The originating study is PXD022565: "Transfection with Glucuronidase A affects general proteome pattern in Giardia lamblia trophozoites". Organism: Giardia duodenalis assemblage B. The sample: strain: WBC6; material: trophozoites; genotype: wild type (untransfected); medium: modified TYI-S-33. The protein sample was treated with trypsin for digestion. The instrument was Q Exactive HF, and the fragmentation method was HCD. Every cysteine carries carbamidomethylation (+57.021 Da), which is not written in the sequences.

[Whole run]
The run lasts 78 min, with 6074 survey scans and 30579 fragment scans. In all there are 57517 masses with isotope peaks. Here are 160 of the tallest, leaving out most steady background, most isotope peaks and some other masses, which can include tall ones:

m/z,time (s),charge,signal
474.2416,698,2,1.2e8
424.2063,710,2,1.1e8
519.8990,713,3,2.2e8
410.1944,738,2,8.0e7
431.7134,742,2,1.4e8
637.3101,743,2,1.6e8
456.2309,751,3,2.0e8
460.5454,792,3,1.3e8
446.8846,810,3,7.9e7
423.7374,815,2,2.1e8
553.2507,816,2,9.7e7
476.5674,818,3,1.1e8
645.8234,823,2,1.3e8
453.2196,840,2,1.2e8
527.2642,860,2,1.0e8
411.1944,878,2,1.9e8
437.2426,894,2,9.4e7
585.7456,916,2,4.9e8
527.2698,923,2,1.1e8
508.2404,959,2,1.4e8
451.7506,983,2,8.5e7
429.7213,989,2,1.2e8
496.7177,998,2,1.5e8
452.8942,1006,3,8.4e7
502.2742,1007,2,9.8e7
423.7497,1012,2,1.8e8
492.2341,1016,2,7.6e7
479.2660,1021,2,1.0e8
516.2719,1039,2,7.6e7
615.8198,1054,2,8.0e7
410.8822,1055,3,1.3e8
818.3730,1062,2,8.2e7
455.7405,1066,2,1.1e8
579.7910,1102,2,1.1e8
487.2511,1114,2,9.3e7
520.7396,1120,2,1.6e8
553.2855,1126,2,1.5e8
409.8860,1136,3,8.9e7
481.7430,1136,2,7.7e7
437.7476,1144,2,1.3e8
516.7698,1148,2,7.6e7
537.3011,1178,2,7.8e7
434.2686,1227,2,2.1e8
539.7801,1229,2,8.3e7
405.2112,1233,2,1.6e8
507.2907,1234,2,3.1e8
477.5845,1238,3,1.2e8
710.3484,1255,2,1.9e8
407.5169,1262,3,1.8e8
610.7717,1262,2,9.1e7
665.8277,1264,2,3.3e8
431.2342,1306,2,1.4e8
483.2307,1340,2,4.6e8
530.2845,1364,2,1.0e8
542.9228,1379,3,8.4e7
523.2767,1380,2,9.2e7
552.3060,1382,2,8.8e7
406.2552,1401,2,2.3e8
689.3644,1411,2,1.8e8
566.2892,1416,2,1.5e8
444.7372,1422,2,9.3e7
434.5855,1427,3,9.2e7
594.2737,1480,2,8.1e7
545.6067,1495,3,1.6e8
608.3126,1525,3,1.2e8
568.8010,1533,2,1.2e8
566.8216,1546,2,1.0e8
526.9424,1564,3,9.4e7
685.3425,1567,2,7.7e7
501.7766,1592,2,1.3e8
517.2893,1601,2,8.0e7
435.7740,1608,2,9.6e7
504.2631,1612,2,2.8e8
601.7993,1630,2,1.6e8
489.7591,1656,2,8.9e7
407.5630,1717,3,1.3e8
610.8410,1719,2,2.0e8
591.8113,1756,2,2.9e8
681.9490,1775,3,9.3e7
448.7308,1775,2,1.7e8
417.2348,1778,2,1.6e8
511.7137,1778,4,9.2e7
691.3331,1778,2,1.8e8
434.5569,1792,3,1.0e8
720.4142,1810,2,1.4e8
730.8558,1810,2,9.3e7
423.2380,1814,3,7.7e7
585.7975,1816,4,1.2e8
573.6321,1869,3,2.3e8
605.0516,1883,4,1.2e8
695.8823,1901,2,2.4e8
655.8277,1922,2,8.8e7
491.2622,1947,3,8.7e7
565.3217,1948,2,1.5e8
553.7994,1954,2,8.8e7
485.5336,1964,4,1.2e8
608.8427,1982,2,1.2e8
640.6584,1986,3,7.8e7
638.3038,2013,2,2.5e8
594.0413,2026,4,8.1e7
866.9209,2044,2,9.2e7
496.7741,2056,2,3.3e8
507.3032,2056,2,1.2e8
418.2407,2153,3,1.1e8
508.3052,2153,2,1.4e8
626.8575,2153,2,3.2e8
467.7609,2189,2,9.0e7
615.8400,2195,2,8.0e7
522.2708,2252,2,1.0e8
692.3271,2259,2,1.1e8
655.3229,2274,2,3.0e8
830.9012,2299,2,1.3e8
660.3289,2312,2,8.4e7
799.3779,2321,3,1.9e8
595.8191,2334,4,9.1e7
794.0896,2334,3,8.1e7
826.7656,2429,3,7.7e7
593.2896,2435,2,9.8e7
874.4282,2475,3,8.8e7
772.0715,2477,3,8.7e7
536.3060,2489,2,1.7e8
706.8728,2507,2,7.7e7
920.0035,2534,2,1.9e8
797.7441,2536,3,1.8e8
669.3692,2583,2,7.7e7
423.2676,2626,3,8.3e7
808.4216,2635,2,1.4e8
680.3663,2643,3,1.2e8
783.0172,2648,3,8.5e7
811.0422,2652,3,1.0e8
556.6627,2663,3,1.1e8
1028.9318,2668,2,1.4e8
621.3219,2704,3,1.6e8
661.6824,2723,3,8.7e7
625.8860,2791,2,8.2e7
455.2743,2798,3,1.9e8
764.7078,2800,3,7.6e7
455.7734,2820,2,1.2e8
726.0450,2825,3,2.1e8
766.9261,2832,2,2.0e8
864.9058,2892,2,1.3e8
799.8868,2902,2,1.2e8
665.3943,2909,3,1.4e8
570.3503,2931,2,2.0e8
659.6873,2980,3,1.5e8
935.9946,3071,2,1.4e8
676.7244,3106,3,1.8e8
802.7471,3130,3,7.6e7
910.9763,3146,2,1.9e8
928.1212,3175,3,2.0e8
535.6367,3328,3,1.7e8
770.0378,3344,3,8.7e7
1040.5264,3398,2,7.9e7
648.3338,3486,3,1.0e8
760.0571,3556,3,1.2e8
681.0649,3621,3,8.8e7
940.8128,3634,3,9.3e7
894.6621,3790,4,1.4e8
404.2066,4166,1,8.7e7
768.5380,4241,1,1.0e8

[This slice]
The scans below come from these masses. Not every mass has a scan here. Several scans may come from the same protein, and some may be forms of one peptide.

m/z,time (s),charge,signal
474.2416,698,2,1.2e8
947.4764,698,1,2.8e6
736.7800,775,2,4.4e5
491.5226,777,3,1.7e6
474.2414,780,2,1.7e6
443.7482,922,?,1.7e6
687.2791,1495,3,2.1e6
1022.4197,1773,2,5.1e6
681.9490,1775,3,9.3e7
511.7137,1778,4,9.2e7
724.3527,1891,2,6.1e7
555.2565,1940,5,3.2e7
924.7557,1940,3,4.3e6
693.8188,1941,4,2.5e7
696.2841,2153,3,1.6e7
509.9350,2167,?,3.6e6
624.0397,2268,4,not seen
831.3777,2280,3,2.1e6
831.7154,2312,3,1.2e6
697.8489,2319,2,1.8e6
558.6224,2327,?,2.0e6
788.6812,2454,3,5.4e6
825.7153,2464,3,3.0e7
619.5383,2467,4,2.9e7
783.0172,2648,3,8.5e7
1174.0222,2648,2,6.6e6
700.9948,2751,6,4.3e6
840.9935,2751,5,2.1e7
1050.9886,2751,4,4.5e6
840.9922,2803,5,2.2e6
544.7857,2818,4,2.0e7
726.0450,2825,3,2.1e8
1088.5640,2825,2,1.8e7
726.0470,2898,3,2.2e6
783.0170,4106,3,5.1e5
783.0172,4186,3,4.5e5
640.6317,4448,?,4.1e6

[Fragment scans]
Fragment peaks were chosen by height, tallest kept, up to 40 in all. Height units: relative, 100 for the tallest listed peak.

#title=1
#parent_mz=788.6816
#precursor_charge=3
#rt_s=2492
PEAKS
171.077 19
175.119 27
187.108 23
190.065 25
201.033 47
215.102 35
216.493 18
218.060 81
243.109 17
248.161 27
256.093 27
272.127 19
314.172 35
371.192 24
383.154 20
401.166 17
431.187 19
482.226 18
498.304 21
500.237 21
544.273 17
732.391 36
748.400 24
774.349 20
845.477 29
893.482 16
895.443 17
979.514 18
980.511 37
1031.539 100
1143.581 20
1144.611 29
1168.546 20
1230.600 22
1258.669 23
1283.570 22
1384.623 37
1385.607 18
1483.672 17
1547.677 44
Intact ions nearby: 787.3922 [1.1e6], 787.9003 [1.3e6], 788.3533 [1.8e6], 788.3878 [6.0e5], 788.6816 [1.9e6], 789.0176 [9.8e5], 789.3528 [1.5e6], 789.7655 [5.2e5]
Annotation: 248.16 = y2 +TK; 498.30 = y4 +HI; 748.40 = y6 +SY; 895.44 = y7 +M[+15.9949]; 1168.55 = y9 +SW; 1283.57 = y10 +D; 1384.62 = y11 +T; 1547.68 = y12 +Y; 774.35 = y12^2; 218.06 = b2 +GC; 190.07 = a2; 314.17 = internal-VDV; 371.19 = internal-GVDV; 401.17 = internal-EGVD
ID: GCEGVDVVYTDSWM[+15.9949]SYHITK isolated at M+1 - strong, 90%

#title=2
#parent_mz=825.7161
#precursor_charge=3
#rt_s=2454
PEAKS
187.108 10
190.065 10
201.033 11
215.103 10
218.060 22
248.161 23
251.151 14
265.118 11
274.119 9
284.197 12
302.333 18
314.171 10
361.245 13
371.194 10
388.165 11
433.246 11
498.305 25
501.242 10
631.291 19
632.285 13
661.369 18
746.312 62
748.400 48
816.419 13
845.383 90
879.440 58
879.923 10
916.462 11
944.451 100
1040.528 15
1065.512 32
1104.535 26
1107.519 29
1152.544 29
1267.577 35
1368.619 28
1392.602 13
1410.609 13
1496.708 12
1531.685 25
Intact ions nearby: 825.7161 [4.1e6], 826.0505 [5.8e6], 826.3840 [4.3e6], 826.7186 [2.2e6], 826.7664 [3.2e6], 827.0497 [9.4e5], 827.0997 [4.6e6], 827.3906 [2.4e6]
Annotation: 248.16 = y2 +TK; 361.25 = y3 +I; 498.31 = y4 +H; 661.37 = y5 +Y; 748.40 = y6 +S; 879.44 = y7 +M; 1065.51 = y8 +W; 1152.54 = y9 +S; 1267.58 = y10 +D; 1368.62 = y11 +T; 1531.69 = y12 +Y; 631.29 = b6; 746.31 = b7 +D; 845.38 = b8 +V; 944.45 = b9 +V; 1107.52 = b10 +Y; 1410.61 = b13 +TDS; 1392.60 = b13-H2O; 916.46 = a9; 187.11 = internal-VD-CO; 190.07 = internal-GC-CO; 215.10 = internal-VD; 218.06 = internal-GC; 251.15 = internal-HI; 265.12 = internal-YT; 274.12 = internal-SW; 314.17 = internal-VDV; 371.19 = internal-GVDV; 388.17 = internal-SYH; 501.24 = internal-SYHI
ID: KGCEGVDVVYTDSWMSYHITK - very strong, 99%

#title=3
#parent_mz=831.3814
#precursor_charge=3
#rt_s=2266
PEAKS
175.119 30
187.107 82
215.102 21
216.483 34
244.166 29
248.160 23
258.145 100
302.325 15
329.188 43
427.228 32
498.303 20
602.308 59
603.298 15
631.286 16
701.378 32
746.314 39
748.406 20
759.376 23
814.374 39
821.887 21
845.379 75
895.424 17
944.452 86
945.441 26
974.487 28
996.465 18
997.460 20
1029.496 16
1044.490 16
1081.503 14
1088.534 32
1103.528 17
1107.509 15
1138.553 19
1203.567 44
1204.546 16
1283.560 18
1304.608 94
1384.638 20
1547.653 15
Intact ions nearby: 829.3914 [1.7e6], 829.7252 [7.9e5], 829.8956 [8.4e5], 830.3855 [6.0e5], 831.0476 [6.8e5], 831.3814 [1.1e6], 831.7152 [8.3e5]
Annotation: 248.16 = y2 +TK; 498.30 = y4 +HI; 748.41 = y6 +SY; 895.42 = y7 +M[+15.9949]; 1081.50 = y8 +W; 1283.56 = y10 +DS; 1384.64 = y11 +T; 1547.65 = y12 +Y; 631.29 = b6; 746.31 = b7 +D; 845.38 = b8 +V; 944.45 = b9 +V; 1107.51 = b10 +Y
ID: KGCEGVDVVYTDSWM[+15.9949]SYHITK isolated at M+1 - very strong, 99%

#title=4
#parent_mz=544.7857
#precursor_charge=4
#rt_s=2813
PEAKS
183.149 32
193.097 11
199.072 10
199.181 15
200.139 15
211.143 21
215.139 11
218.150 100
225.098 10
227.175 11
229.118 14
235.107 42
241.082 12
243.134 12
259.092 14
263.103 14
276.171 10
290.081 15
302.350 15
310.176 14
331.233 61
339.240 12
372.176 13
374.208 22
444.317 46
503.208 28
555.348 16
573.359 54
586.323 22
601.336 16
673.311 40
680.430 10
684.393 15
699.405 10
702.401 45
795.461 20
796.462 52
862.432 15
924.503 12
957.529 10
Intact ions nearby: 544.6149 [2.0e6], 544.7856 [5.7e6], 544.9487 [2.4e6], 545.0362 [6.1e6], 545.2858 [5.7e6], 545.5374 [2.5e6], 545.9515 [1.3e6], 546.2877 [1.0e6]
Annotation: 218.15 = y2 +AK; 331.23 = y3 +I; 444.32 = y4 +I; 573.36 = y5 +E; 702.40 = y6 +E; 862.43 = y7 +C; 263.10 = b2 +DF; 601.34 = b5 +KPI; 200.14 = y2-H2O; 555.35 = y5-H2O; 684.39 = y6-H2O; 235.11 = a2; 183.15 = internal-PI-CO; 199.18 = internal-II-CO; 211.14 = internal-PI; 215.14 = internal-EI-CO; 227.18 = internal-II; 229.12 = internal-EV; 241.08 = internal-EE-H2O; 243.13 = internal-EI; 259.09 = internal-EE; 276.17 = internal-FK; 290.08 = internal-EC; 339.24 = internal-KPI; 372.18 = internal-EEI; 680.43 = internal-PIKEVI
ID: DFKPIKEVIDECEEIIAK - very strong, 99%
Probably co-isolated: HSMFIGYPIYLYK/3 at m/z 544.61, with 225.10 = b2; 310.18 = y2; 503.21 = b4; 586.32 = y4; 673.31 = b6; 699.41 = y5; 796.46 = y6

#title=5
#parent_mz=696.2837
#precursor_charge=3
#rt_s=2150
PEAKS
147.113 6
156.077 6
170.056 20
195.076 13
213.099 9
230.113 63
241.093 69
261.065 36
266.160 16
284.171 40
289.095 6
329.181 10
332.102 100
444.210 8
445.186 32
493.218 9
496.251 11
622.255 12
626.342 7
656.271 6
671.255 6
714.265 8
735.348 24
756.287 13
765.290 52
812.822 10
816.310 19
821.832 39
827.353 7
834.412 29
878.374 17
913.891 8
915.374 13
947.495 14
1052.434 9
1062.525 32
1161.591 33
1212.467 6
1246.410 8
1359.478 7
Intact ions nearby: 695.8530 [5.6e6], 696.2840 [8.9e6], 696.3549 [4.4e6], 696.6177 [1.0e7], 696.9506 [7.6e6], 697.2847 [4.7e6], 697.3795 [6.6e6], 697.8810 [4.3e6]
Annotation: 147.11 = y1 +K; 284.17 = y2 +H; 496.25 = y4 +PD; 816.31 = y6 +CC; 915.37 = y7 +V; 1052.43 = y8 +H; 1212.47 = y9 +C; 671.26 = y10^2 +E; 765.29 = y12^2 +GM; 821.83 = y13^2 +L; 878.37 = y14^2 +L; 913.89 = y15^2 +A; 261.07 = b2 +[+43.0058]-GC; 332.10 = b3 +A; 445.19 = b4 +L; 266.16 = y2-H2O; 756.29 = y12-H2O^2; 812.82 = y13-H2O^2
ID: [+43.0058]-GCALLGMECHVCCPDHK - strong, 90%

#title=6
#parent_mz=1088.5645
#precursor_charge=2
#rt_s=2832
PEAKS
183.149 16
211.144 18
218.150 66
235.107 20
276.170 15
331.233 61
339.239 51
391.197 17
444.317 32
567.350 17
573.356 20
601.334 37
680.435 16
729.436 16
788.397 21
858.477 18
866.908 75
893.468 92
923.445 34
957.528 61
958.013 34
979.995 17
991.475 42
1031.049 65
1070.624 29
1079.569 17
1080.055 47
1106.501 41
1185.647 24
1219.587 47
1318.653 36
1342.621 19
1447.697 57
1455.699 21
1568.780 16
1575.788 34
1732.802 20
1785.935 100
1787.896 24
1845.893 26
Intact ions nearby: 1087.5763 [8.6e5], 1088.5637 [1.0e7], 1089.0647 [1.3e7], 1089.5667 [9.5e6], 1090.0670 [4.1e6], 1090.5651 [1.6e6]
Same neutral mass as scan 4, in a different charge state and at about the same time. Shared peaks include scan 4's b5, y2, y3, y4 and y5.
Annotation: 218.15 = y2 +AK; 331.23 = y3 +I; 444.32 = y4 +I; 573.36 = y5 +E; 991.48 = y8 +ECE; 1106.50 = y9 +D; 1219.59 = y10 +I; 1318.65 = y11 +V; 1447.70 = y12 +E; 1575.79 = y13 +K; 788.40 = y13^2; 1785.94 = y15 +PI; 893.47 = y15^2; 1031.05 = y17^2 +FK; 391.20 = b3 +DFK; 601.33 = b5 +PI; 858.48 = b7 +KE; 1070.62 = b9 +VI; 1185.65 = b10 +D; 1732.80 = b14; 866.91 = b14^2; 1845.89 = b15 +I; 923.45 = b15^2; 980.00 = b16^2 +I; 235.11 = a2; 1080.06 = precursor-NH3^2; 183.15 = internal-PI-CO; 211.14 = internal-PI; 276.17 = internal-FK; 339.24 = internal-KPI; 567.35 = internal-PIKEV; 680.44 = internal-PIKEVI
ID: DFKPIKEVIDECEEIIAK - very strong, 99%

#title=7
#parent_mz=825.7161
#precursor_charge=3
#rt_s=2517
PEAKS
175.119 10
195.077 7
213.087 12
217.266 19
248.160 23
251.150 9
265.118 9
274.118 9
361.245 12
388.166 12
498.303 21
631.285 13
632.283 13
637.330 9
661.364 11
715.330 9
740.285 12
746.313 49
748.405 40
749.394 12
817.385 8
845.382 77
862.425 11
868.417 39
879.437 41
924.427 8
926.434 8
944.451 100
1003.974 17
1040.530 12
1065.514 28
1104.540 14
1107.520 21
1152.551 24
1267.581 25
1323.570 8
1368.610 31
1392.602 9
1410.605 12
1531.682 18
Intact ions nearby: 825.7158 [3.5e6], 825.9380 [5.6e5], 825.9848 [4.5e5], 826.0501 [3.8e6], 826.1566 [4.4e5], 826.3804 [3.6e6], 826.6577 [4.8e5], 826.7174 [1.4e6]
Same precursor as scan 2. The peaks in common include scan 2's y5, y6, y7, y8, y9, y10, y11 and y12.
Annotation: 248.16 = y2 +TK; 361.25 = y3 +I; 498.30 = y4 +H; 661.36 = y5 +Y; 748.41 = y6 +S; 879.44 = y7 +M; 1065.51 = y8 +W; 1152.55 = y9 +S; 1267.58 = y10 +D; 1368.61 = y11 +T; 1531.68 = y12 +Y; 631.29 = b6; 746.31 = b7 +D; 845.38 = b8 +V; 944.45 = b9 +V; 1107.52 = b10 +Y; 1323.57 = b12 +TD; 1410.61 = b13 +S; 862.43 = y7-NH3; 926.43 = b9-H2O; 1392.60 = b13-H2O; 817.39 = a8; 251.15 = internal-HI; 265.12 = internal-YT; 274.12 = internal-SW
ID: KGCEGVDVVYTDSWMSYHITK - very strong, 99%

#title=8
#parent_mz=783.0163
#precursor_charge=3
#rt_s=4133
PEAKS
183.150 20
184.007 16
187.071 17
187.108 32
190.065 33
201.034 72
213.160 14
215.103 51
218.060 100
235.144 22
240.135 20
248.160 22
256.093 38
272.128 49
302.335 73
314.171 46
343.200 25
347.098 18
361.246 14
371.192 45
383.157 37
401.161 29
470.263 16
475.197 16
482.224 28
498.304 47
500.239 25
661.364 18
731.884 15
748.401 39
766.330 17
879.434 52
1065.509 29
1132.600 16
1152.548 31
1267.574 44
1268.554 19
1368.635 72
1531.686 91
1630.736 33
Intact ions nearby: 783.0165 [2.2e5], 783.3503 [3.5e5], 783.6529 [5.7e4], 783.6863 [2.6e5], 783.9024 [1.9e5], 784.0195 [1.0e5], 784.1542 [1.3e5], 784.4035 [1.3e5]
Compared with scan 2, the neutral mass is about 128.10 Da lighter. Shared peaks include that scan's y5, y6, y7, y8, y9, y10, y11 and y12.
Annotation: 248.16 = y2 +TK; 361.25 = y3 +I; 498.30 = y4 +H; 661.36 = y5 +Y; 748.40 = y6 +S; 879.43 = y7 +M; 1065.51 = y8 +W; 1152.55 = y9 +S; 1267.57 = y10 +D; 1368.64 = y11 +T; 1531.69 = y12 +Y; 1630.74 = y13 +V; 218.06 = b2 +GC; 347.10 = b3 +E; 190.07 = a2; 187.07 = internal-EG; 187.11 = internal-VD-CO; 215.10 = internal-VD; 314.17 = internal-VDV; 371.19 = internal-GVDV
ID: GCEGVDVVYTDSWMSYHITK - very strong, 99%

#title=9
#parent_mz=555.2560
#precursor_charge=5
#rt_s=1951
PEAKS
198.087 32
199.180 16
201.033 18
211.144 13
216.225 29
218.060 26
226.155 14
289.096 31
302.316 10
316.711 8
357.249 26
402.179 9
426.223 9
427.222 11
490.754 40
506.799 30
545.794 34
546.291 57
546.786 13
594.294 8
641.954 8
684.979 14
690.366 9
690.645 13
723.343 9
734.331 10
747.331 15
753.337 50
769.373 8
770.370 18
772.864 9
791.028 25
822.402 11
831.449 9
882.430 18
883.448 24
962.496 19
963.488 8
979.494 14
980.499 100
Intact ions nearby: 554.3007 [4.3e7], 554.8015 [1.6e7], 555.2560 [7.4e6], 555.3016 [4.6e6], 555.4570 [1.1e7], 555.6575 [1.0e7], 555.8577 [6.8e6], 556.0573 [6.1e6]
Annotation: 357.25 = y3 +PIK; 316.71 = y5^2 +FK; 506.80 = y8^2 +HKD; 772.86 = y12^2; 822.40 = y13^2 +V; 594.29 = y14^3 +H; 690.65 = y16^3 +EC; 734.33 = y17^3 +M; 753.34 = y18^3 +G; 791.03 = y19^3 +L; 218.06 = b2 +GC; 289.10 = b3 +A; 402.18 = b4 +L; 882.43 = y14-NH3^2
ID: GCALLGMECHVCCPDHKDFKPIK - very strong, 99%

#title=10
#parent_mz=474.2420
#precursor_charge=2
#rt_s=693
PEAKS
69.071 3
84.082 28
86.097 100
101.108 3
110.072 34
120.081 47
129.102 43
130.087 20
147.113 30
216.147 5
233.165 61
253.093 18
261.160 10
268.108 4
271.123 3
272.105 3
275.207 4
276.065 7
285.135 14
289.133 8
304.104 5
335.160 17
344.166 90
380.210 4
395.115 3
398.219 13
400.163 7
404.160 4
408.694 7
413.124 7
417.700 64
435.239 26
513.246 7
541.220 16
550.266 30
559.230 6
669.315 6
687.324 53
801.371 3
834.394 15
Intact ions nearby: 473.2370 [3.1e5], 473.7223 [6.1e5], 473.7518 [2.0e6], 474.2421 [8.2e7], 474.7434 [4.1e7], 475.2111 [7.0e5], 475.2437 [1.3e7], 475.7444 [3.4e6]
Annotation: 147.11 = y1 +K; 275.21 = y2 +K; 435.24 = y3 +C; 550.27 = y4 +D; 687.32 = y5 +H; 344.17 = y5^2; 834.39 = y6 +F; 417.70 = y6^2; 261.16 = b2 +IF; 398.22 = b3 +H; 513.25 = b4 +D; 801.37 = b6 +CK; 129.10 = y1-H2O; 130.09 = y1-NH3; 669.32 = y5-H2O; 335.16 = y5-H2O^2; 408.69 = y6-H2O^2; 380.21 = b3-H2O; 233.17 = a2; 253.09 = internal-HD; 276.07 = internal-DC; 285.14 = internal-FH; 289.13 = internal-CK; 400.16 = internal-FHD; 404.16 = internal-DCK; 413.12 = internal-HDC; 541.22 = internal-HDCK; 84.08 = imm(K-NH3); 86.10 = imm(L/I); 101.11 = imm(K); 110.07 = imm(H); 120.08 = imm(F)
ID: IFHDCKK - very strong, 99%

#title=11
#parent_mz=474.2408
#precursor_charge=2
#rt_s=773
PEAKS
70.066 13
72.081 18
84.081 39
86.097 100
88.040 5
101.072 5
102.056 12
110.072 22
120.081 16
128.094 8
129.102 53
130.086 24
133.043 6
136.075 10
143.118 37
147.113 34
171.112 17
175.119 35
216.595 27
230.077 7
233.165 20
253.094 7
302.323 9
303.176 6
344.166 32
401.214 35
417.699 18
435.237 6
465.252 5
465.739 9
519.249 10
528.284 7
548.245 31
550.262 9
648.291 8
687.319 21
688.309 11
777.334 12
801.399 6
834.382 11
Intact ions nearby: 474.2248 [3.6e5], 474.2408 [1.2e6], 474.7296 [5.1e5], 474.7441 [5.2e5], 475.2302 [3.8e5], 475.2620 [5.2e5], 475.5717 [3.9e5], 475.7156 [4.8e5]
The same precursor as scan 10. Shared peaks include that scan's y1, y3, y4, y5, y5^2, y6 and y6^2.
Annotation: 147.11 = y1 +K; 435.24 = y3 +CK; 550.26 = y4 +D; 687.32 = y5 +H; 344.17 = y5^2; 834.38 = y6 +F; 417.70 = y6^2; 129.10 = y1-H2O; 130.09 = y1-NH3; 233.17 = a2; 253.09 = internal-HD; 84.08 = imm(K-NH3); 86.10 = imm(L/I); 88.04 = imm(D); 110.07 = imm(H); 120.08 = imm(F); 133.04 = imm(C(cam))
ID: IFHDCKK - very strong, 99%

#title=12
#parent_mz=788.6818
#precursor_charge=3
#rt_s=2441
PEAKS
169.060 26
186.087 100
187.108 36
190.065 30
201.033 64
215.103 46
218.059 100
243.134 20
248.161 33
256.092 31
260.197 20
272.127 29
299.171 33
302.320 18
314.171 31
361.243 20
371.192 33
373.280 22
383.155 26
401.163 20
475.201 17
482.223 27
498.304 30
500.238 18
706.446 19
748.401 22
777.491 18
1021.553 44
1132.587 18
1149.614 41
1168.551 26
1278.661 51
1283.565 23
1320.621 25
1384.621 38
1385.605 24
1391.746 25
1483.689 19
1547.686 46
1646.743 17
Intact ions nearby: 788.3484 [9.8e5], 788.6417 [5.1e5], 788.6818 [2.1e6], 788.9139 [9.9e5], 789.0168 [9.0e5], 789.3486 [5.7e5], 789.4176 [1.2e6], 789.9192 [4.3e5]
Annotation: 248.16 = y2 +TK; 361.24 = y3 +I; 498.30 = y4 +H; 748.40 = y6 +SY; 1168.55 = y9 +SWM[+15.9949]; 1283.57 = y10 +D; 1384.62 = y11 +T; 1547.69 = y12 +Y; 1646.74 = y13 +V; 218.06 = b2 +GC; 1320.62 = y11-CH4SO; 1483.69 = y12-CH4SO; 190.07 = a2; 272.13 = internal-GVD; 314.17 = internal-VDV; 371.19 = internal-GVDV
ID: GCEGVDVVYTDSWM[+15.9949]SYHITK isolated at M+1 - very strong, 98%

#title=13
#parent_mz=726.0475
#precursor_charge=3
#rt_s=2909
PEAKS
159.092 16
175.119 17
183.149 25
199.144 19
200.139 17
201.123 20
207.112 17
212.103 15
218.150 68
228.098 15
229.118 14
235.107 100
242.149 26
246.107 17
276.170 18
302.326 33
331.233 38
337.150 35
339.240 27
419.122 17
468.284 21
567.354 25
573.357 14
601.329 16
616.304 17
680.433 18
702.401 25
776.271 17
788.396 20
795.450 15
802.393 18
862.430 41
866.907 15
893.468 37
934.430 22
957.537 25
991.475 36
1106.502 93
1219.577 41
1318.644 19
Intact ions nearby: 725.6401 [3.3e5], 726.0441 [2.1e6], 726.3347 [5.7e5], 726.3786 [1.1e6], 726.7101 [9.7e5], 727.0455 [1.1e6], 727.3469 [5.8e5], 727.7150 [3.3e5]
The same neutral mass as scan 6, at another charge. The peaks in common include that scan's y3, y5, y8, y9, y10, y11, y13^2 and y15^2.
Annotation: 218.15 = y2 +AK; 331.23 = y3 +I; 573.36 = y5 +EI; 702.40 = y6 +E; 862.43 = y7 +C; 991.48 = y8 +E; 1106.50 = y9 +D; 1219.58 = y10 +I; 1318.64 = y11 +V; 788.40 = y13^2 +KE; 893.47 = y15^2 +PI; 601.33 = b5; 957.54 = b8 +KEV; 802.39 = b13^2; 866.91 = b14^2 +E; 200.14 = y2-H2O; 201.12 = y2-NH3; 235.11 = a2; 229.12 = internal-EV; 276.17 = internal-FK; 339.24 = internal-KPI; 419.12 = internal-ECE; 468.28 = internal-PIKE; 680.43 = internal-PIKEVI
ID: DFKPIKEVIDECEEIIAK - very strong, 99%

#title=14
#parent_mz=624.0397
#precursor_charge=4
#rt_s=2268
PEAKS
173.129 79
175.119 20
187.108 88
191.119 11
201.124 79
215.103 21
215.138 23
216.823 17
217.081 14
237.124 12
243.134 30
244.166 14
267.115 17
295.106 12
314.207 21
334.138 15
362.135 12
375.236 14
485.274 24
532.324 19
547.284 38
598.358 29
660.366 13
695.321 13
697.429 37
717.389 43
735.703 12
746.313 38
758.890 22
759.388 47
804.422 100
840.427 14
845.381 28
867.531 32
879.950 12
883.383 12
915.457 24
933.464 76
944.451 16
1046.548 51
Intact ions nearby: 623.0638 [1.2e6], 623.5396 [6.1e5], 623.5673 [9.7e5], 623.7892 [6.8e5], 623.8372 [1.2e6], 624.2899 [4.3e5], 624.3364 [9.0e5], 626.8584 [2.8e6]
Annotation: 746.31 = b7; 845.38 = b8 +V; 944.45 = b9 +V
ID: KGCEGVDVVYTDSWM[+15.9949]SYHITK isolated at M+2 - weak, 40%

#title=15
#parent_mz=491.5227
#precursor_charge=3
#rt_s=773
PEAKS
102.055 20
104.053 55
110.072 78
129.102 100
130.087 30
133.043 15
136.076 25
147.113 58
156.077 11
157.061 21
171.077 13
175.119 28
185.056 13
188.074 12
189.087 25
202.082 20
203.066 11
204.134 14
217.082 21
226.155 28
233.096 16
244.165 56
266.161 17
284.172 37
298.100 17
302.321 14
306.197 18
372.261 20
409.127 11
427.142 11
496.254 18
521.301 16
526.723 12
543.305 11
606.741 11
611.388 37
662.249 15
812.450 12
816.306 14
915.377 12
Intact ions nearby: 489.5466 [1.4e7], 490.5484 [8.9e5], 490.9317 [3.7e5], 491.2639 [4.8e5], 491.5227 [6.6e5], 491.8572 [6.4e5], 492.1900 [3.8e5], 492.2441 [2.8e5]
Compared with scan 5, the neutral mass is about 614.28 Da lighter. Shared peaks include scan 5's y1, y2, y4, y6 and y7. Shifted by that mass, divided by the ion's charge: that scan's y15^2 to 606.74 (y9^2 here).
Annotation: 147.11 = y1 +K; 284.17 = y2 +H; 496.25 = y4 +PD; 816.31 = y6 +CC; 915.38 = y7 +V; 526.72 = y8^2 +H; 606.74 = y9^2 +C; 129.10 = y1-H2O; 130.09 = y1-NH3; 266.16 = y2-H2O; 662.25 = y10-H2O^2; 233.10 = a2; 409.13 = internal-ECH-H2O; 427.14 = internal-ECH; 102.06 = imm(E); 104.05 = imm(M); 110.07 = imm(H); 133.04 = imm(C(cam))
ID: MECHVCCPDHK - very strong, 99%

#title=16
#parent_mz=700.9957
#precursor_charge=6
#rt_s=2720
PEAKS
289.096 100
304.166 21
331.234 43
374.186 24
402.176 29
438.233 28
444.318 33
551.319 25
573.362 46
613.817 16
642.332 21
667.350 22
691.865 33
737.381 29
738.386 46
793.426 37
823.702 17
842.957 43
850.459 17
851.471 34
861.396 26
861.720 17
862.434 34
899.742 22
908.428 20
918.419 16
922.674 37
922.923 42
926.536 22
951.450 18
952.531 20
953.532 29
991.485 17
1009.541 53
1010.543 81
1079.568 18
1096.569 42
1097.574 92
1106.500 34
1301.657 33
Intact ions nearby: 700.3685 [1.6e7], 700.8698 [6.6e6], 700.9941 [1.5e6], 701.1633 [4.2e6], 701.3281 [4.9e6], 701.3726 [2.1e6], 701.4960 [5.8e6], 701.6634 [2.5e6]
Compared with scan 13, the neutral mass is about 2024.81 Da heavier. The peaks in common include scan 13's y3, y5, y7, y8 and y9.
Annotation: 331.23 = y3 +IAK; 444.32 = y4 +I; 573.36 = y5 +E; 862.43 = y7 +CE; 991.49 = y8 +E; 1106.50 = y9 +D; 289.10 = b3 +GCA; 402.18 = b4 +L; 1079.57 = y18-H2O^2; 374.19 = a4
ID: GCALLGMECHVCCPDHKDFKPIKEVIDECEEIIAK - weak, 60%
Probably co-isolated: VGFSGTLADIGFSK/2 at m/z 699.87, with 304.17 = b3; 438.23 = y4; 551.32 = y5; 737.38 = y7

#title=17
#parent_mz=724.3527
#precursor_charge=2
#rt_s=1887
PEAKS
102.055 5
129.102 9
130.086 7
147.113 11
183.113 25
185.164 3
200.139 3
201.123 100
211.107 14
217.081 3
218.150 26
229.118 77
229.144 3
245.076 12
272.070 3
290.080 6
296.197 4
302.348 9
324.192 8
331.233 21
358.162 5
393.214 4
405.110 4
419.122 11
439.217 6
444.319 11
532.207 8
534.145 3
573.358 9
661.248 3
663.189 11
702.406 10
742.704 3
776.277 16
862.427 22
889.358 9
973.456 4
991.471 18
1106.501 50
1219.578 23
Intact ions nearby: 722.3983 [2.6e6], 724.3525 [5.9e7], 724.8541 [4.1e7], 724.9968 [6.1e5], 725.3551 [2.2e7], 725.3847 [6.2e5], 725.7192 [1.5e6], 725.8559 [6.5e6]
Relative to scan 4, this peptide measures about 728.42 Da lighter. Recurring here: scan 4's y2, y3, y4, y5, y6 and y7.
Annotation: 147.11 = y1 +K; 218.15 = y2 +A; 331.23 = y3 +I; 444.32 = y4 +I; 573.36 = y5 +E; 702.41 = y6 +E; 862.43 = y7 +C; 991.47 = y8 +E; 1106.50 = y9 +D; 1219.58 = y10 +I; 229.12 = b2 +EV; 129.10 = y1-H2O; 130.09 = y1-NH3; 200.14 = y2-H2O; 973.46 = y8-H2O; 211.11 = b2-H2O; 324.19 = b3-H2O; 439.22 = b4-H2O; 102.06 = a1; 201.12 = a2; 217.08 = internal-DE-CO; 245.08 = internal-DE; 272.07 = internal-EC-H2O; 290.08 = internal-EC; 358.16 = internal-IDE; 405.11 = internal-DEC; 419.12 = internal-ECE; 532.21 = internal-CEEI; 534.15 = internal-DECE
ID: EVIDECEEIIAK - very strong, 99%

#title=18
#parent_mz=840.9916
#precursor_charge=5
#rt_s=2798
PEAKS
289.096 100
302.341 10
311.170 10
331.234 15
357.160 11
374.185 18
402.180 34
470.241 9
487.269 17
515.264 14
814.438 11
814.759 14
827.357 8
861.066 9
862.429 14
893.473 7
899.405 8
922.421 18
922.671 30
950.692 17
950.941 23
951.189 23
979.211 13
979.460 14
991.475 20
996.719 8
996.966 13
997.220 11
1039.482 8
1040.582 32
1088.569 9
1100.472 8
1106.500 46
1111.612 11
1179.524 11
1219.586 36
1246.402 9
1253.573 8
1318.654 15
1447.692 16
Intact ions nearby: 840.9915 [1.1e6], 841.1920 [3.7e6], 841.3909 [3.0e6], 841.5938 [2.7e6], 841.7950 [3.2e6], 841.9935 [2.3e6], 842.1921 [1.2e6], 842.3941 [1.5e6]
Against scan 13, this peptide measures about 2024.80 Da heavier. The peaks in common include scan 13's y3, y7, y8, y9, y10, y11 and y15^2.
Annotation: 331.23 = y3 +IAK; 862.43 = y7; 991.48 = y8 +E; 1106.50 = y9 +D; 1219.59 = y10 +I; 1318.65 = y11 +V; 1447.69 = y12 +E; 893.47 = y15^2 +PIK; 1088.57 = y18^2 +DFK; 289.10 = b3 +GCA; 402.18 = b4 +L; 515.26 = b5 +L; 374.19 = a4; 487.27 = a5
ID: GCALLGMECHVCCPDHKDFKPIKEVIDECEEIIAK - strong, 90%

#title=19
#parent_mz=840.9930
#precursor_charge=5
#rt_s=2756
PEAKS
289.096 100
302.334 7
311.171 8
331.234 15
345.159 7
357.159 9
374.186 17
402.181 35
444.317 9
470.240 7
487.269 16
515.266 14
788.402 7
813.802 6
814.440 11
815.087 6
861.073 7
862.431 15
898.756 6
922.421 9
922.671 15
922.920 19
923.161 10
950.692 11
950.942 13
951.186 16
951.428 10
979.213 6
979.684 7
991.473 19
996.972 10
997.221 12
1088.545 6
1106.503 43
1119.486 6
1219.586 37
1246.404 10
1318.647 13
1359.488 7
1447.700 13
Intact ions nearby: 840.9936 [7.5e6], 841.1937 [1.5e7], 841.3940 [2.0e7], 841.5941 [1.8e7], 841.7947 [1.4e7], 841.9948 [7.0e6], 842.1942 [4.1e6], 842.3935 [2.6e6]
Same precursor as scan 18. Shared peaks include scan 18's b5, y3, y7, y8, y9, y10, y11 and y12.
Annotation: 331.23 = y3 +IAK; 444.32 = y4 +I; 862.43 = y7 +CEE; 991.47 = y8 +E; 1106.50 = y9 +D; 1219.59 = y10 +I; 1318.65 = y11 +V; 1447.70 = y12 +E; 788.40 = y13^2 +K; 814.44 = y20^3; 289.10 = b3 +GCA; 402.18 = b4 +L; 515.27 = b5 +L; 374.19 = a4; 487.27 = a5; 345.16 = internal-CAL
ID: GCALLGMECHVCCPDHKDFKPIKEVIDECEEIIAK - strong, 90%

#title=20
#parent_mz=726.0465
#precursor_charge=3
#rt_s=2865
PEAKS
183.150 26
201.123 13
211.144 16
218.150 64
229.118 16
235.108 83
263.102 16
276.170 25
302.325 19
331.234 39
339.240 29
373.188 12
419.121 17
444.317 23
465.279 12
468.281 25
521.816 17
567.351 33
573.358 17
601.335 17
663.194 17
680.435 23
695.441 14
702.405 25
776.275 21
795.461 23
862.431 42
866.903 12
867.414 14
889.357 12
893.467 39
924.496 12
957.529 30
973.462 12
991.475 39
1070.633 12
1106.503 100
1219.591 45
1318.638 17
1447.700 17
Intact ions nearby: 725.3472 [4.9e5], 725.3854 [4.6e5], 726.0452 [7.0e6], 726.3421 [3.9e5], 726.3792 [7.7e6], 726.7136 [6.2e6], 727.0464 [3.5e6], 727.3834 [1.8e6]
Same precursor as scan 13. The peaks in common include scan 13's y5, y6, y7, y8, y9, y10, y11 and y15^2.
Annotation: 218.15 = y2 +AK; 331.23 = y3 +I; 444.32 = y4 +I; 573.36 = y5 +E; 702.41 = y6 +E; 862.43 = y7 +C; 991.48 = y8 +E; 1106.50 = y9 +D; 1219.59 = y10 +I; 1318.64 = y11 +V; 1447.70 = y12 +E; 893.47 = y15^2 +PIK; 263.10 = b2 +DF; 601.34 = b5 +KPI; 957.53 = b8 +KEV; 1070.63 = b9 +I; 866.90 = b14^2; 201.12 = y2-NH3; 973.46 = y8-H2O; 373.19 = b3-H2O; 235.11 = a2; 183.15 = internal-PI-CO; 211.14 = internal-PI; 229.12 = internal-EV; 276.17 = internal-FK; 339.24 = internal-KPI; 419.12 = internal-ECE; 468.28 = internal-PIKE; 567.35 = internal-PIKEV; 680.44 = internal-PIKEVI
ID: DFKPIKEVIDECEEIIAK - very strong, 99%

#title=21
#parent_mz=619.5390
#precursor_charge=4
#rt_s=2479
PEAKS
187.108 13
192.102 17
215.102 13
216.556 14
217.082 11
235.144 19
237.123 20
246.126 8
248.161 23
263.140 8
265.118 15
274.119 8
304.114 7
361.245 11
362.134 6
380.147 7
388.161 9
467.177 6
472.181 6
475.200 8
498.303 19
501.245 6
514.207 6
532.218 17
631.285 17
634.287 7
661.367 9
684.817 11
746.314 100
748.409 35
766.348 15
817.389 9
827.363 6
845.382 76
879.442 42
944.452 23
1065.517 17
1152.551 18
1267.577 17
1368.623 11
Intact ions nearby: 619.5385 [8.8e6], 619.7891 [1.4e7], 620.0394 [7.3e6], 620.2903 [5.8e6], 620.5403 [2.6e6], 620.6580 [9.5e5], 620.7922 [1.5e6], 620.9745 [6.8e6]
Same neutral mass as scan 2, in a different charge state and at about the same time. Recurring here: that scan's y3, y4, y5, y7, y8, y9, y10 and y11.
Annotation: 248.16 = y2 +TK; 361.25 = y3 +I; 498.30 = y4 +H; 661.37 = y5 +Y; 879.44 = y7 +MS; 1065.52 = y8 +W; 1152.55 = y9 +S; 1267.58 = y10 +D; 634.29 = y10^2; 1368.62 = y11 +T; 684.82 = y11^2; 766.35 = y12^2 +Y; 475.20 = b4; 532.22 = b5 +G; 631.29 = b6 +V; 746.31 = b7 +D; 845.38 = b8 +V; 944.45 = b9 +V; 514.21 = b5-H2O; 817.39 = a8; 187.11 = internal-VD-CO; 215.10 = internal-VD; 217.08 = internal-TD; 235.14 = internal-VY-CO; 237.12 = internal-YT-CO; 246.13 = internal-SW-CO; 263.14 = internal-VY; 265.12 = internal-YT; 274.12 = internal-SW; 304.11 = internal-TDS; 362.13 = internal-YTD-H2O; 380.15 = internal-YTD; 388.16 = internal-SYH; 467.18 = internal-YTDS; 501.25 = internal-SYHI
ID: KGCEGVDVVYTDSWMSYHITK - very strong, 99%

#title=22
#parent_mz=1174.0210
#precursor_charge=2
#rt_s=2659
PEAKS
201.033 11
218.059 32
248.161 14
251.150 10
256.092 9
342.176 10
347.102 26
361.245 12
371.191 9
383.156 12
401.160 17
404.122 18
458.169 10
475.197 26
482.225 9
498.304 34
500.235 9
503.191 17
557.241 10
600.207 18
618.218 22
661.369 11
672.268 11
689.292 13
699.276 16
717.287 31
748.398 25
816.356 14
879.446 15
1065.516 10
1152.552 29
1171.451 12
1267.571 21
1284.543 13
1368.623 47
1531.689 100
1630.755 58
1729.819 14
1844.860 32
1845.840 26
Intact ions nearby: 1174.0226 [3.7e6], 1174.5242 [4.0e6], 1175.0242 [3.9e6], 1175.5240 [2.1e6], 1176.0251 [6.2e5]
Same neutral mass as scan 8, at another charge, but 25 min earlier. Shared peaks include that scan's y6, y7, y8, y9, y10, y11, y12 and y13.
Annotation: 248.16 = y2 +TK; 361.25 = y3 +I; 498.30 = y4 +H; 661.37 = y5 +Y; 748.40 = y6 +S; 879.45 = y7 +M; 1065.52 = y8 +W; 1152.55 = y9 +S; 1267.57 = y10 +D; 1368.62 = y11 +T; 1531.69 = y12 +Y; 1630.76 = y13 +V; 1729.82 = y14 +V; 1844.86 = y15 +D; 218.06 = b2 +GC; 347.10 = b3 +E; 404.12 = b4 +G; 503.19 = b5 +V; 618.22 = b6 +D; 717.29 = b7 +V; 816.36 = b8 +V; 600.21 = b6-H2O; 699.28 = b7-H2O; 475.20 = a5; 689.29 = a7; 251.15 = internal-HI; 371.19 = internal-GVDV
ID: GCEGVDVVYTDSWMSYHITK - very strong, 99%

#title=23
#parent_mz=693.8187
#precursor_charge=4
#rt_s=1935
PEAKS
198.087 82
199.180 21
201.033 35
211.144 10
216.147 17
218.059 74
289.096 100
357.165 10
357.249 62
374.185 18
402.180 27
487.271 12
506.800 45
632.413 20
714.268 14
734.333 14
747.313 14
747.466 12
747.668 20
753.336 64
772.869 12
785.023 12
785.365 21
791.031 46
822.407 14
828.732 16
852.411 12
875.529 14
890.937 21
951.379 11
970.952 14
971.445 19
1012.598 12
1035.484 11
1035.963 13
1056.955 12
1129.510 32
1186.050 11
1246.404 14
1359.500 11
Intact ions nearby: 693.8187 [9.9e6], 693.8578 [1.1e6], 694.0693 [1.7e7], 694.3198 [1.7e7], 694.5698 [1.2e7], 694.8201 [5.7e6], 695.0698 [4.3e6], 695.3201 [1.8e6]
The same neutral mass as scan 9, at another charge and at about the same time. Shared peaks include that scan's b4, y3, y8^2, y12^2, y13^2, y17^3, y18^3 and y19^3.
Annotation: 357.25 = y3 +PIK; 632.41 = y5 +FK; 875.53 = y7 +KD; 1012.60 = y8 +H; 506.80 = y8^2; 772.87 = y12^2; 822.41 = y13^2 +V; 890.94 = y14^2 +H; 970.95 = y15^2 +C; 1035.48 = y16^2 +E; 734.33 = y17^3 +M; 1129.51 = y18^2 +G; 753.34 = y18^3; 1186.05 = y19^2 +L; 791.03 = y19^3; 828.73 = y20^3 +L; 852.41 = y21^3 +A; 218.06 = b2 +GC; 289.10 = b3 +A; 402.18 = b4 +L; 374.19 = a4; 211.14 = internal-PI; 971.45 = y15^2 M+1
ID: GCALLGMECHVCCPDHKDFKPIK - very strong, 99%

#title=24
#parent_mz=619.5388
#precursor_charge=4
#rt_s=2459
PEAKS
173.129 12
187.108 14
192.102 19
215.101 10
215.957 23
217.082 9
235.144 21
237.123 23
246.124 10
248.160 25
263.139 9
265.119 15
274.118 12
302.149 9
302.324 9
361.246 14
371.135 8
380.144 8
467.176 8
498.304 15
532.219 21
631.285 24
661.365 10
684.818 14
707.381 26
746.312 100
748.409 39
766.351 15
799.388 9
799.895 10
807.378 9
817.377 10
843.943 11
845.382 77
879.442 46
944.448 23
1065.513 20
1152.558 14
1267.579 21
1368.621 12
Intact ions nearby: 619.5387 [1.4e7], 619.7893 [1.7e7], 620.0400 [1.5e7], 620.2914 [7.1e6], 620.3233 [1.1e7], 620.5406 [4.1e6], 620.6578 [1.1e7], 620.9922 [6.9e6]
Same neutral mass as scan 2, in a different charge state and at about the same time. The peaks in common include scan 2's y4, y5, y6, y7, y8, y9, y10 and y11.
Annotation: 248.16 = y2 +TK; 361.25 = y3 +I; 498.30 = y4 +H; 661.37 = y5 +Y; 748.41 = y6 +S; 879.44 = y7 +M; 1065.51 = y8 +W; 1152.56 = y9 +S; 1267.58 = y10 +D; 1368.62 = y11 +T; 684.82 = y11^2; 766.35 = y12^2 +Y; 532.22 = b5; 631.29 = b6 +V; 746.31 = b7 +D; 845.38 = b8 +V; 944.45 = b9 +V; 807.38 = y13-NH3^2; 187.11 = internal-VD-CO; 215.10 = internal-VD; 217.08 = internal-TD; 235.14 = internal-VY-CO; 237.12 = internal-YT-CO; 246.12 = internal-SW-CO; 263.14 = internal-VY; 265.12 = internal-YT; 274.12 = internal-SW; 380.14 = internal-YTD; 467.18 = internal-YTDS
ID: KGCEGVDVVYTDSWMSYHITK - very strong, 99%

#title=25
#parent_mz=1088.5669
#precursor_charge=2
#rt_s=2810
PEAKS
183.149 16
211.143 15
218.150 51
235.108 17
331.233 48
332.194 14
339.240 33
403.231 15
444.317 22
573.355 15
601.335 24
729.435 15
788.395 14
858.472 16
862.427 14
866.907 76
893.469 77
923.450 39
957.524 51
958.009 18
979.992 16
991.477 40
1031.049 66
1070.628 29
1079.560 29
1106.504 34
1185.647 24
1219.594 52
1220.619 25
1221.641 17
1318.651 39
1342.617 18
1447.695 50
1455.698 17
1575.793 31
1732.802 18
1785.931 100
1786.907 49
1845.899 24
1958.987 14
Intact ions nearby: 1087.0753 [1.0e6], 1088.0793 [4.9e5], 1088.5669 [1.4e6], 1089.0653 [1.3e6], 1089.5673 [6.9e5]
The same neutral mass as scan 13, in a different charge state, but 2 min earlier. The peaks in common include that scan's y5, y7, y8, y9, y10, y11, y13^2 and y15^2.
Annotation: 218.15 = y2 +AK; 331.23 = y3 +I; 444.32 = y4 +I; 573.36 = y5 +E; 862.43 = y7 +CE; 991.48 = y8 +E; 1106.50 = y9 +D; 1219.59 = y10 +I; 1318.65 = y11 +V; 1447.70 = y12 +E; 1575.79 = y13 +K; 788.40 = y13^2; 1785.93 = y15 +PI; 893.47 = y15^2; 1031.05 = y17^2 +FK; 601.34 = b5; 729.44 = b6 +K; 858.47 = b7 +E; 1070.63 = b9 +VI; 1185.65 = b10 +D; 1732.80 = b14; 866.91 = b14^2; 1845.90 = b15 +I; 923.45 = b15^2; 1958.99 = b16 +I; 979.99 = b16^2; 235.11 = a2; 1079.56 = precursor-H2O^2; 183.15 = internal-PI-CO; 211.14 = internal-PI; 339.24 = internal-KPI
ID: DFKPIKEVIDECEEIIAK - very strong, 99%

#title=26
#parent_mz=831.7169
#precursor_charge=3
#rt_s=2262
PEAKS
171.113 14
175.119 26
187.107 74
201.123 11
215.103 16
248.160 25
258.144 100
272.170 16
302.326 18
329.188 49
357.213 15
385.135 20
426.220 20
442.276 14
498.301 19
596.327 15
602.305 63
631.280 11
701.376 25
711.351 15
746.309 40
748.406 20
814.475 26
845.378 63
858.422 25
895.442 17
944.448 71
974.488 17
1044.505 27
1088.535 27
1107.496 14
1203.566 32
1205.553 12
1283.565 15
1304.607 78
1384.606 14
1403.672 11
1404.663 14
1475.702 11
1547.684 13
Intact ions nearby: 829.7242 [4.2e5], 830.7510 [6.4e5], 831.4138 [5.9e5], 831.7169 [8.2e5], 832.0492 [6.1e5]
Annotation: 248.16 = y2 +TK; 498.30 = y4 +HI; 748.41 = y6 +SY; 895.44 = y7 +M[+15.9949]; 1283.57 = y10 +DSW; 1384.61 = y11 +T; 1547.68 = y12 +Y; 631.28 = b6; 746.31 = b7 +D; 845.38 = b8 +V; 944.45 = b9 +V; 1107.50 = b10 +Y
ID: KGCEGVDVVYTDSWM[+15.9949]SYHITK isolated at M+2 - very strong, 99%

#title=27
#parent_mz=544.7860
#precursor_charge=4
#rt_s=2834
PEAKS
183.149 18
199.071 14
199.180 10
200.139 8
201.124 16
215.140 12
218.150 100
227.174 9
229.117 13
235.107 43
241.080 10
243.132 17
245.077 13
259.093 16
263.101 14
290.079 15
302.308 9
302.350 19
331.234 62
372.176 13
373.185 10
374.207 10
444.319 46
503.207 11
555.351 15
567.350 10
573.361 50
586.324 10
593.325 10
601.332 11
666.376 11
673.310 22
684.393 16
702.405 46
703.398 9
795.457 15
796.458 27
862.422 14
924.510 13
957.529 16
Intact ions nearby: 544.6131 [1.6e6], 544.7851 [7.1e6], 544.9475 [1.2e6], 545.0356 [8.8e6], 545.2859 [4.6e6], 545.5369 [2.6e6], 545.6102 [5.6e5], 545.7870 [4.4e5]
Same neutral mass as scan 6, at another charge and at about the same time. The peaks in common include that scan's b5, y2, y3, y4 and y5.
Annotation: 218.15 = y2 +AK; 331.23 = y3 +I; 444.32 = y4 +I; 573.36 = y5 +E; 702.41 = y6 +E; 862.42 = y7 +C; 263.10 = b2 +DF; 601.33 = b5 +KPI; 957.53 = b8 +KEV; 593.33 = b10^2 +ID; 200.14 = y2-H2O; 201.12 = y2-NH3; 555.35 = y5-H2O; 684.39 = y6-H2O; 373.19 = b3-H2O; 235.11 = a2; 199.18 = internal-II-CO; 215.14 = internal-EI-CO; 227.17 = internal-II; 229.12 = internal-EV; 241.08 = internal-EE-H2O; 243.13 = internal-EI; 245.08 = internal-DE; 259.09 = internal-EE; 290.08 = internal-EC; 372.18 = internal-EEI; 567.35 = internal-PIKEV
ID: DFKPIKEVIDECEEIIAK - very strong, 99%
Probably co-isolated: HSMFIGYPIYLYK/3 at m/z 544.61, with 503.21 = b4; 586.32 = y4; 673.31 = b6; 796.46 = y6

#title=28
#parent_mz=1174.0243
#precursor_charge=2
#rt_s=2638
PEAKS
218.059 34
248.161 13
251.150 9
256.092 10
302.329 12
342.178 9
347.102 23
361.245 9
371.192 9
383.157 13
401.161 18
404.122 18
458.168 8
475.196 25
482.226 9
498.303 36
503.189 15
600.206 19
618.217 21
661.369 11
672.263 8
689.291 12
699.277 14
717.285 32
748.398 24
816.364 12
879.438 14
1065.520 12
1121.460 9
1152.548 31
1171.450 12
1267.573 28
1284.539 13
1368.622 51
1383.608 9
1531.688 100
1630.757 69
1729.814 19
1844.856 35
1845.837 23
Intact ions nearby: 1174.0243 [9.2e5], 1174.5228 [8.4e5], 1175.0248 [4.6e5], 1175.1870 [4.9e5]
Same precursor as scan 22 and at about the same time. Shared peaks include that scan's y8, y9, y10, y11, y12, y13, y14 and y15.
Annotation: 248.16 = y2 +TK; 361.25 = y3 +I; 498.30 = y4 +H; 661.37 = y5 +Y; 748.40 = y6 +S; 879.44 = y7 +M; 1065.52 = y8 +W; 1152.55 = y9 +S; 1267.57 = y10 +D; 1368.62 = y11 +T; 1531.69 = y12 +Y; 1630.76 = y13 +V; 1729.81 = y14 +V; 1844.86 = y15 +D; 218.06 = b2 +GC; 347.10 = b3 +E; 404.12 = b4 +G; 503.19 = b5 +V; 618.22 = b6 +D; 717.29 = b7 +V; 816.36 = b8 +V; 600.21 = b6-H2O; 699.28 = b7-H2O; 475.20 = a5; 689.29 = a7; 251.15 = internal-HI; 371.19 = internal-GVDV
ID: GCEGVDVVYTDSWMSYHITK - very strong, 99%

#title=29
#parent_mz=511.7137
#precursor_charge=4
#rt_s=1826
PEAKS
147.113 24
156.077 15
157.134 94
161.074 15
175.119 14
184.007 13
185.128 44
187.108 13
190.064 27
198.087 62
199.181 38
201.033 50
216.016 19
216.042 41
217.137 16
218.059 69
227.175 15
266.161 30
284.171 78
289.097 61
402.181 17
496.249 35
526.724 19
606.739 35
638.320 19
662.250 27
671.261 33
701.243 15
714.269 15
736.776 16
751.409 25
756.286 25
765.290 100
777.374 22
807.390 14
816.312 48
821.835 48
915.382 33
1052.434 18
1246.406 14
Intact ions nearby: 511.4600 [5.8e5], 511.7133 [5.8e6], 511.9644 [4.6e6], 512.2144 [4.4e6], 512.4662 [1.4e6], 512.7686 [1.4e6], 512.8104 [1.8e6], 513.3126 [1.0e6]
Against scan 5, the neutral mass is about 43.00 Da lighter. The peaks in common include that scan's y2, y4, y6, y7, y8, y10^2, y12^2 and y13^2. Shifted by that mass: scan 5's b2 to 218.06, b3 to 289.10, b4 to 402.18.
Annotation: 147.11 = y1 +K; 284.17 = y2 +H; 496.25 = y4 +PD; 816.31 = y6 +CC; 915.38 = y7 +V; 1052.43 = y8 +H; 526.72 = y8^2; 606.74 = y9^2 +C; 671.26 = y10^2 +E; 736.78 = y11^2 +M; 765.29 = y12^2 +G; 821.84 = y13^2 +L; 218.06 = b2 +GC; 289.10 = b3 +A; 402.18 = b4 +L; 266.16 = y2-H2O; 662.25 = y10-H2O^2; 756.29 = y12-H2O^2; 190.06 = a2; 157.13 = internal-AL-CO; 185.13 = internal-AL; 199.18 = internal-LL-CO; 227.18 = internal-LL
ID: GCALLGMECHVCCPDHK - very strong, 99%

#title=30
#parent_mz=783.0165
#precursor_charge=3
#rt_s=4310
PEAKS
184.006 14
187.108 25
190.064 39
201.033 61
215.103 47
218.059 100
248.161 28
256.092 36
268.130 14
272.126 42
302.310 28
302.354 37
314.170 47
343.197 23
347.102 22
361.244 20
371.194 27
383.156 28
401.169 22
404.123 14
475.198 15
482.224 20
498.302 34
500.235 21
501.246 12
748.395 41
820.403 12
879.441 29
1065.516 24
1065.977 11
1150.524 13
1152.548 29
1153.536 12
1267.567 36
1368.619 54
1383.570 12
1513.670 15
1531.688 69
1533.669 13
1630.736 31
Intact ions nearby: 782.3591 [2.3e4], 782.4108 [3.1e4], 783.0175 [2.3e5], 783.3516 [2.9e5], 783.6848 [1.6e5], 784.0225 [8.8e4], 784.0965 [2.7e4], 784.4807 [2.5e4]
The same neutral mass as scan 22, at another charge, but 28 min later. Recurring here: scan 22's y6, y7, y8, y9, y10, y11, y12 and y13.
Annotation: 248.16 = y2 +TK; 361.24 = y3 +I; 498.30 = y4 +H; 748.40 = y6 +SY; 879.44 = y7 +M; 1065.52 = y8 +W; 1152.55 = y9 +S; 1267.57 = y10 +D; 1368.62 = y11 +T; 1531.69 = y12 +Y; 1630.74 = y13 +V; 218.06 = b2 +GC; 347.10 = b3 +E; 404.12 = b4 +G; 1513.67 = y12-H2O; 190.06 = a2; 187.11 = internal-VD-CO; 215.10 = internal-VD; 272.13 = internal-GVD; 314.17 = internal-VDV; 371.19 = internal-GVDV; 401.17 = internal-EGVD; 501.25 = internal-SYHI
ID: GCEGVDVVYTDSWMSYHITK - very strong, 99%

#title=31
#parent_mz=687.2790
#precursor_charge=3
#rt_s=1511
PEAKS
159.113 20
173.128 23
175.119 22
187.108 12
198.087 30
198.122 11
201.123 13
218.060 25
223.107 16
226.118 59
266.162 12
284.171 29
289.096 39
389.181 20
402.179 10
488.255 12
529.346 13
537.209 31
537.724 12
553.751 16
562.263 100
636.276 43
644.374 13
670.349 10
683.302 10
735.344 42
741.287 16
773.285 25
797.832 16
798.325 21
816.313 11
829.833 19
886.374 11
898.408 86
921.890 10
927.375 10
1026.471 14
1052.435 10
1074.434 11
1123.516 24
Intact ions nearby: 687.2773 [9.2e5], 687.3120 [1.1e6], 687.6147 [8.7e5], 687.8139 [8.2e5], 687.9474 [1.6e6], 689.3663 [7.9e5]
Relative to scan 29, this peptide measures about 15.99 Da heavier. Recurring here: that scan's b2, b3, b4, y2, y6 and y8. Moved by the same mass, divided by the ion's charge: scan 29's y12^2 to 773.29, y13^2 to 829.83.
Annotation: 284.17 = y2 +HK; 816.31 = y6; 1052.44 = y8 +HV; 773.29 = y12^2; 829.83 = y13^2 +L; 886.37 = y14^2 +L; 921.89 = y15^2 +A; 218.06 = b2 +GC; 289.10 = b3 +A; 402.18 = b4 +L; 266.16 = y2-H2O; 741.29 = y12-CH4SO^2; 797.83 = y13-CH4SO^2
ID: GCALLGM[+15.9949]ECHVCCPDHK - strong, 90%

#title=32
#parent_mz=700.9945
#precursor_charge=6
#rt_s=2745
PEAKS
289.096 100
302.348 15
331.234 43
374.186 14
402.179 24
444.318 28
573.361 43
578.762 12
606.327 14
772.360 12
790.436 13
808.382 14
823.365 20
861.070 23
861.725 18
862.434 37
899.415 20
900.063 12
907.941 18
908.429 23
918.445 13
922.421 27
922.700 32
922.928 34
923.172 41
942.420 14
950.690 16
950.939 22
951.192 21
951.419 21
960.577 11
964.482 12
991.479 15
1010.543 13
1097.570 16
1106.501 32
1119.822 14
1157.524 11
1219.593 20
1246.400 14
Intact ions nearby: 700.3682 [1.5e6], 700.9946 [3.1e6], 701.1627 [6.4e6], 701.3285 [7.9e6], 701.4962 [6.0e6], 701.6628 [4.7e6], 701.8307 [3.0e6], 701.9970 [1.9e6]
Same neutral mass as scan 18, in a different charge state. The peaks in common include scan 18's b3, b4, y3, y7, y8, y9 and y10.
Annotation: 331.23 = y3 +IAK; 444.32 = y4 +I; 573.36 = y5 +E; 862.43 = y7 +CE; 991.48 = y8 +E; 1106.50 = y9 +D; 1219.59 = y10 +I; 289.10 = b3 +GCA; 402.18 = b4 +L; 374.19 = a4
ID: GCALLGMECHVCCPDHKDFKPIKEVIDECEEIIAK - strong, 90%

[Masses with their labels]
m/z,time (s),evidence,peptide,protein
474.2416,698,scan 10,IFHDCKK,ornithine carbamoyltransferase (A0A132NMX2)
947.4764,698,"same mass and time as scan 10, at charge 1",IFHDCKK,ornithine carbamoyltransferase (A0A132NMX2)
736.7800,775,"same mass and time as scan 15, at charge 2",MECHVCCPDHK,ornithine carbamoyltransferase (A0A132NMX2)
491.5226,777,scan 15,MECHVCCPDHK,ornithine carbamoyltransferase (A0A132NMX2)
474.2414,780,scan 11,IFHDCKK,ornithine carbamoyltransferase (A0A132NMX2)
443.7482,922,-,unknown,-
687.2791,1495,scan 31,GCALLGM[+15.9949]ECHVCCPDHK,ornithine carbamoyltransferase (A0A132NMX2)
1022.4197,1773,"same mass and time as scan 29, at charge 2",GCALLGMECHVCCPDHK,ornithine carbamoyltransferase (A0A132NMX2)
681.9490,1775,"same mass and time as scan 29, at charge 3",GCALLGMECHVCCPDHK,ornithine carbamoyltransferase (A0A132NMX2)
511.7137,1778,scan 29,GCALLGMECHVCCPDHK,ornithine carbamoyltransferase (A0A132NMX2)
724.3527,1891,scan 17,EVIDECEEIIAK,ornithine carbamoyltransferase (A0A132NMX2)
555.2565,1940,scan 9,GCALLGMECHVCCPDHKDFKPIK,ornithine carbamoyltransferase (A0A132NMX2)
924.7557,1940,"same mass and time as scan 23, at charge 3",GCALLGMECHVCCPDHKDFKPIK,ornithine carbamoyltransferase (A0A132NMX2)
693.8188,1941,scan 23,GCALLGMECHVCCPDHKDFKPIK,ornithine carbamoyltransferase (A0A132NMX2)
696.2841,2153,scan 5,[+43.0058]-GCALLGMECHVCCPDHK,ornithine carbamoyltransferase (A0A132NMX2)
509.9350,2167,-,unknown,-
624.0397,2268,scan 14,KGCEGVDVVYTDSWM[+15.9949]SYHITK isolated at M+2 (only a guess),"ornithine carbamoyltransferase (A0A132NMX2), if the peptide is right"
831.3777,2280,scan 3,KGCEGVDVVYTDSWM[+15.9949]SYHITK isolated at M+1,ornithine carbamoyltransferase (A0A132NMX2)
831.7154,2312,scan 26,KGCEGVDVVYTDSWM[+15.9949]SYHITK isolated at M+2,ornithine carbamoyltransferase (A0A132NMX2)
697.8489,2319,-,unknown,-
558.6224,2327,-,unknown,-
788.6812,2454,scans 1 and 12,GCEGVDVVYTDSWM[+15.9949]SYHITK isolated at M+1,ornithine carbamoyltransferase (A0A132NMX2)
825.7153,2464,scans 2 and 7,KGCEGVDVVYTDSWMSYHITK,ornithine carbamoyltransferase (A0A132NMX2)
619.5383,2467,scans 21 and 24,KGCEGVDVVYTDSWMSYHITK,ornithine carbamoyltransferase (A0A132NMX2)
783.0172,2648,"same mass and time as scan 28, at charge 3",GCEGVDVVYTDSWMSYHITK,ornithine carbamoyltransferase (A0A132NMX2)
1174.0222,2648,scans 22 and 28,GCEGVDVVYTDSWMSYHITK,ornithine carbamoyltransferase (A0A132NMX2)
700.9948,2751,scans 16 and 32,GCALLGMECHVCCPDHKDFKPIKEVIDECEEIIAK,ornithine carbamoyltransferase (A0A132NMX2)
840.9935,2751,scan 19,GCALLGMECHVCCPDHKDFKPIKEVIDECEEIIAK,ornithine carbamoyltransferase (A0A132NMX2)
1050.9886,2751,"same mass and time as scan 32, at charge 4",GCALLGMECHVCCPDHKDFKPIKEVIDECEEIIAK,ornithine carbamoyltransferase (A0A132NMX2)
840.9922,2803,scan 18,GCALLGMECHVCCPDHKDFKPIKEVIDECEEIIAK,ornithine carbamoyltransferase (A0A132NMX2)
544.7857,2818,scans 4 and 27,DFKPIKEVIDECEEIIAK,ornithine carbamoyltransferase (A0A132NMX2)
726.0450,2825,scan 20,DFKPIKEVIDECEEIIAK,ornithine carbamoyltransferase (A0A132NMX2)
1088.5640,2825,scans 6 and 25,DFKPIKEVIDECEEIIAK,ornithine carbamoyltransferase (A0A132NMX2)
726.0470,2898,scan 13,DFKPIKEVIDECEEIIAK,ornithine carbamoyltransferase (A0A132NMX2)
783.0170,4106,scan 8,GCEGVDVVYTDSWMSYHITK,ornithine carbamoyltransferase (A0A132NMX2)
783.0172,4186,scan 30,GCEGVDVVYTDSWMSYHITK,ornithine carbamoyltransferase (A0A132NMX2)
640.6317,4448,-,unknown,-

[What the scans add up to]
- Scans 1, 2, 3, 4, 5, 6, 7, 8, 9, 10, 11, 12, 13, 15, 17, 18, 19, 20, 21, 22, 23, 24, 25, 26, 27, 28, 29, 30, 31 and 32: 9 peptides of ornithine carbamoyltransferase (QR46_4600, A0A132NMX2). These scans cover residues 198-232 and 241-267 of its 345 residues. Scans 14 and 16 may belong here too.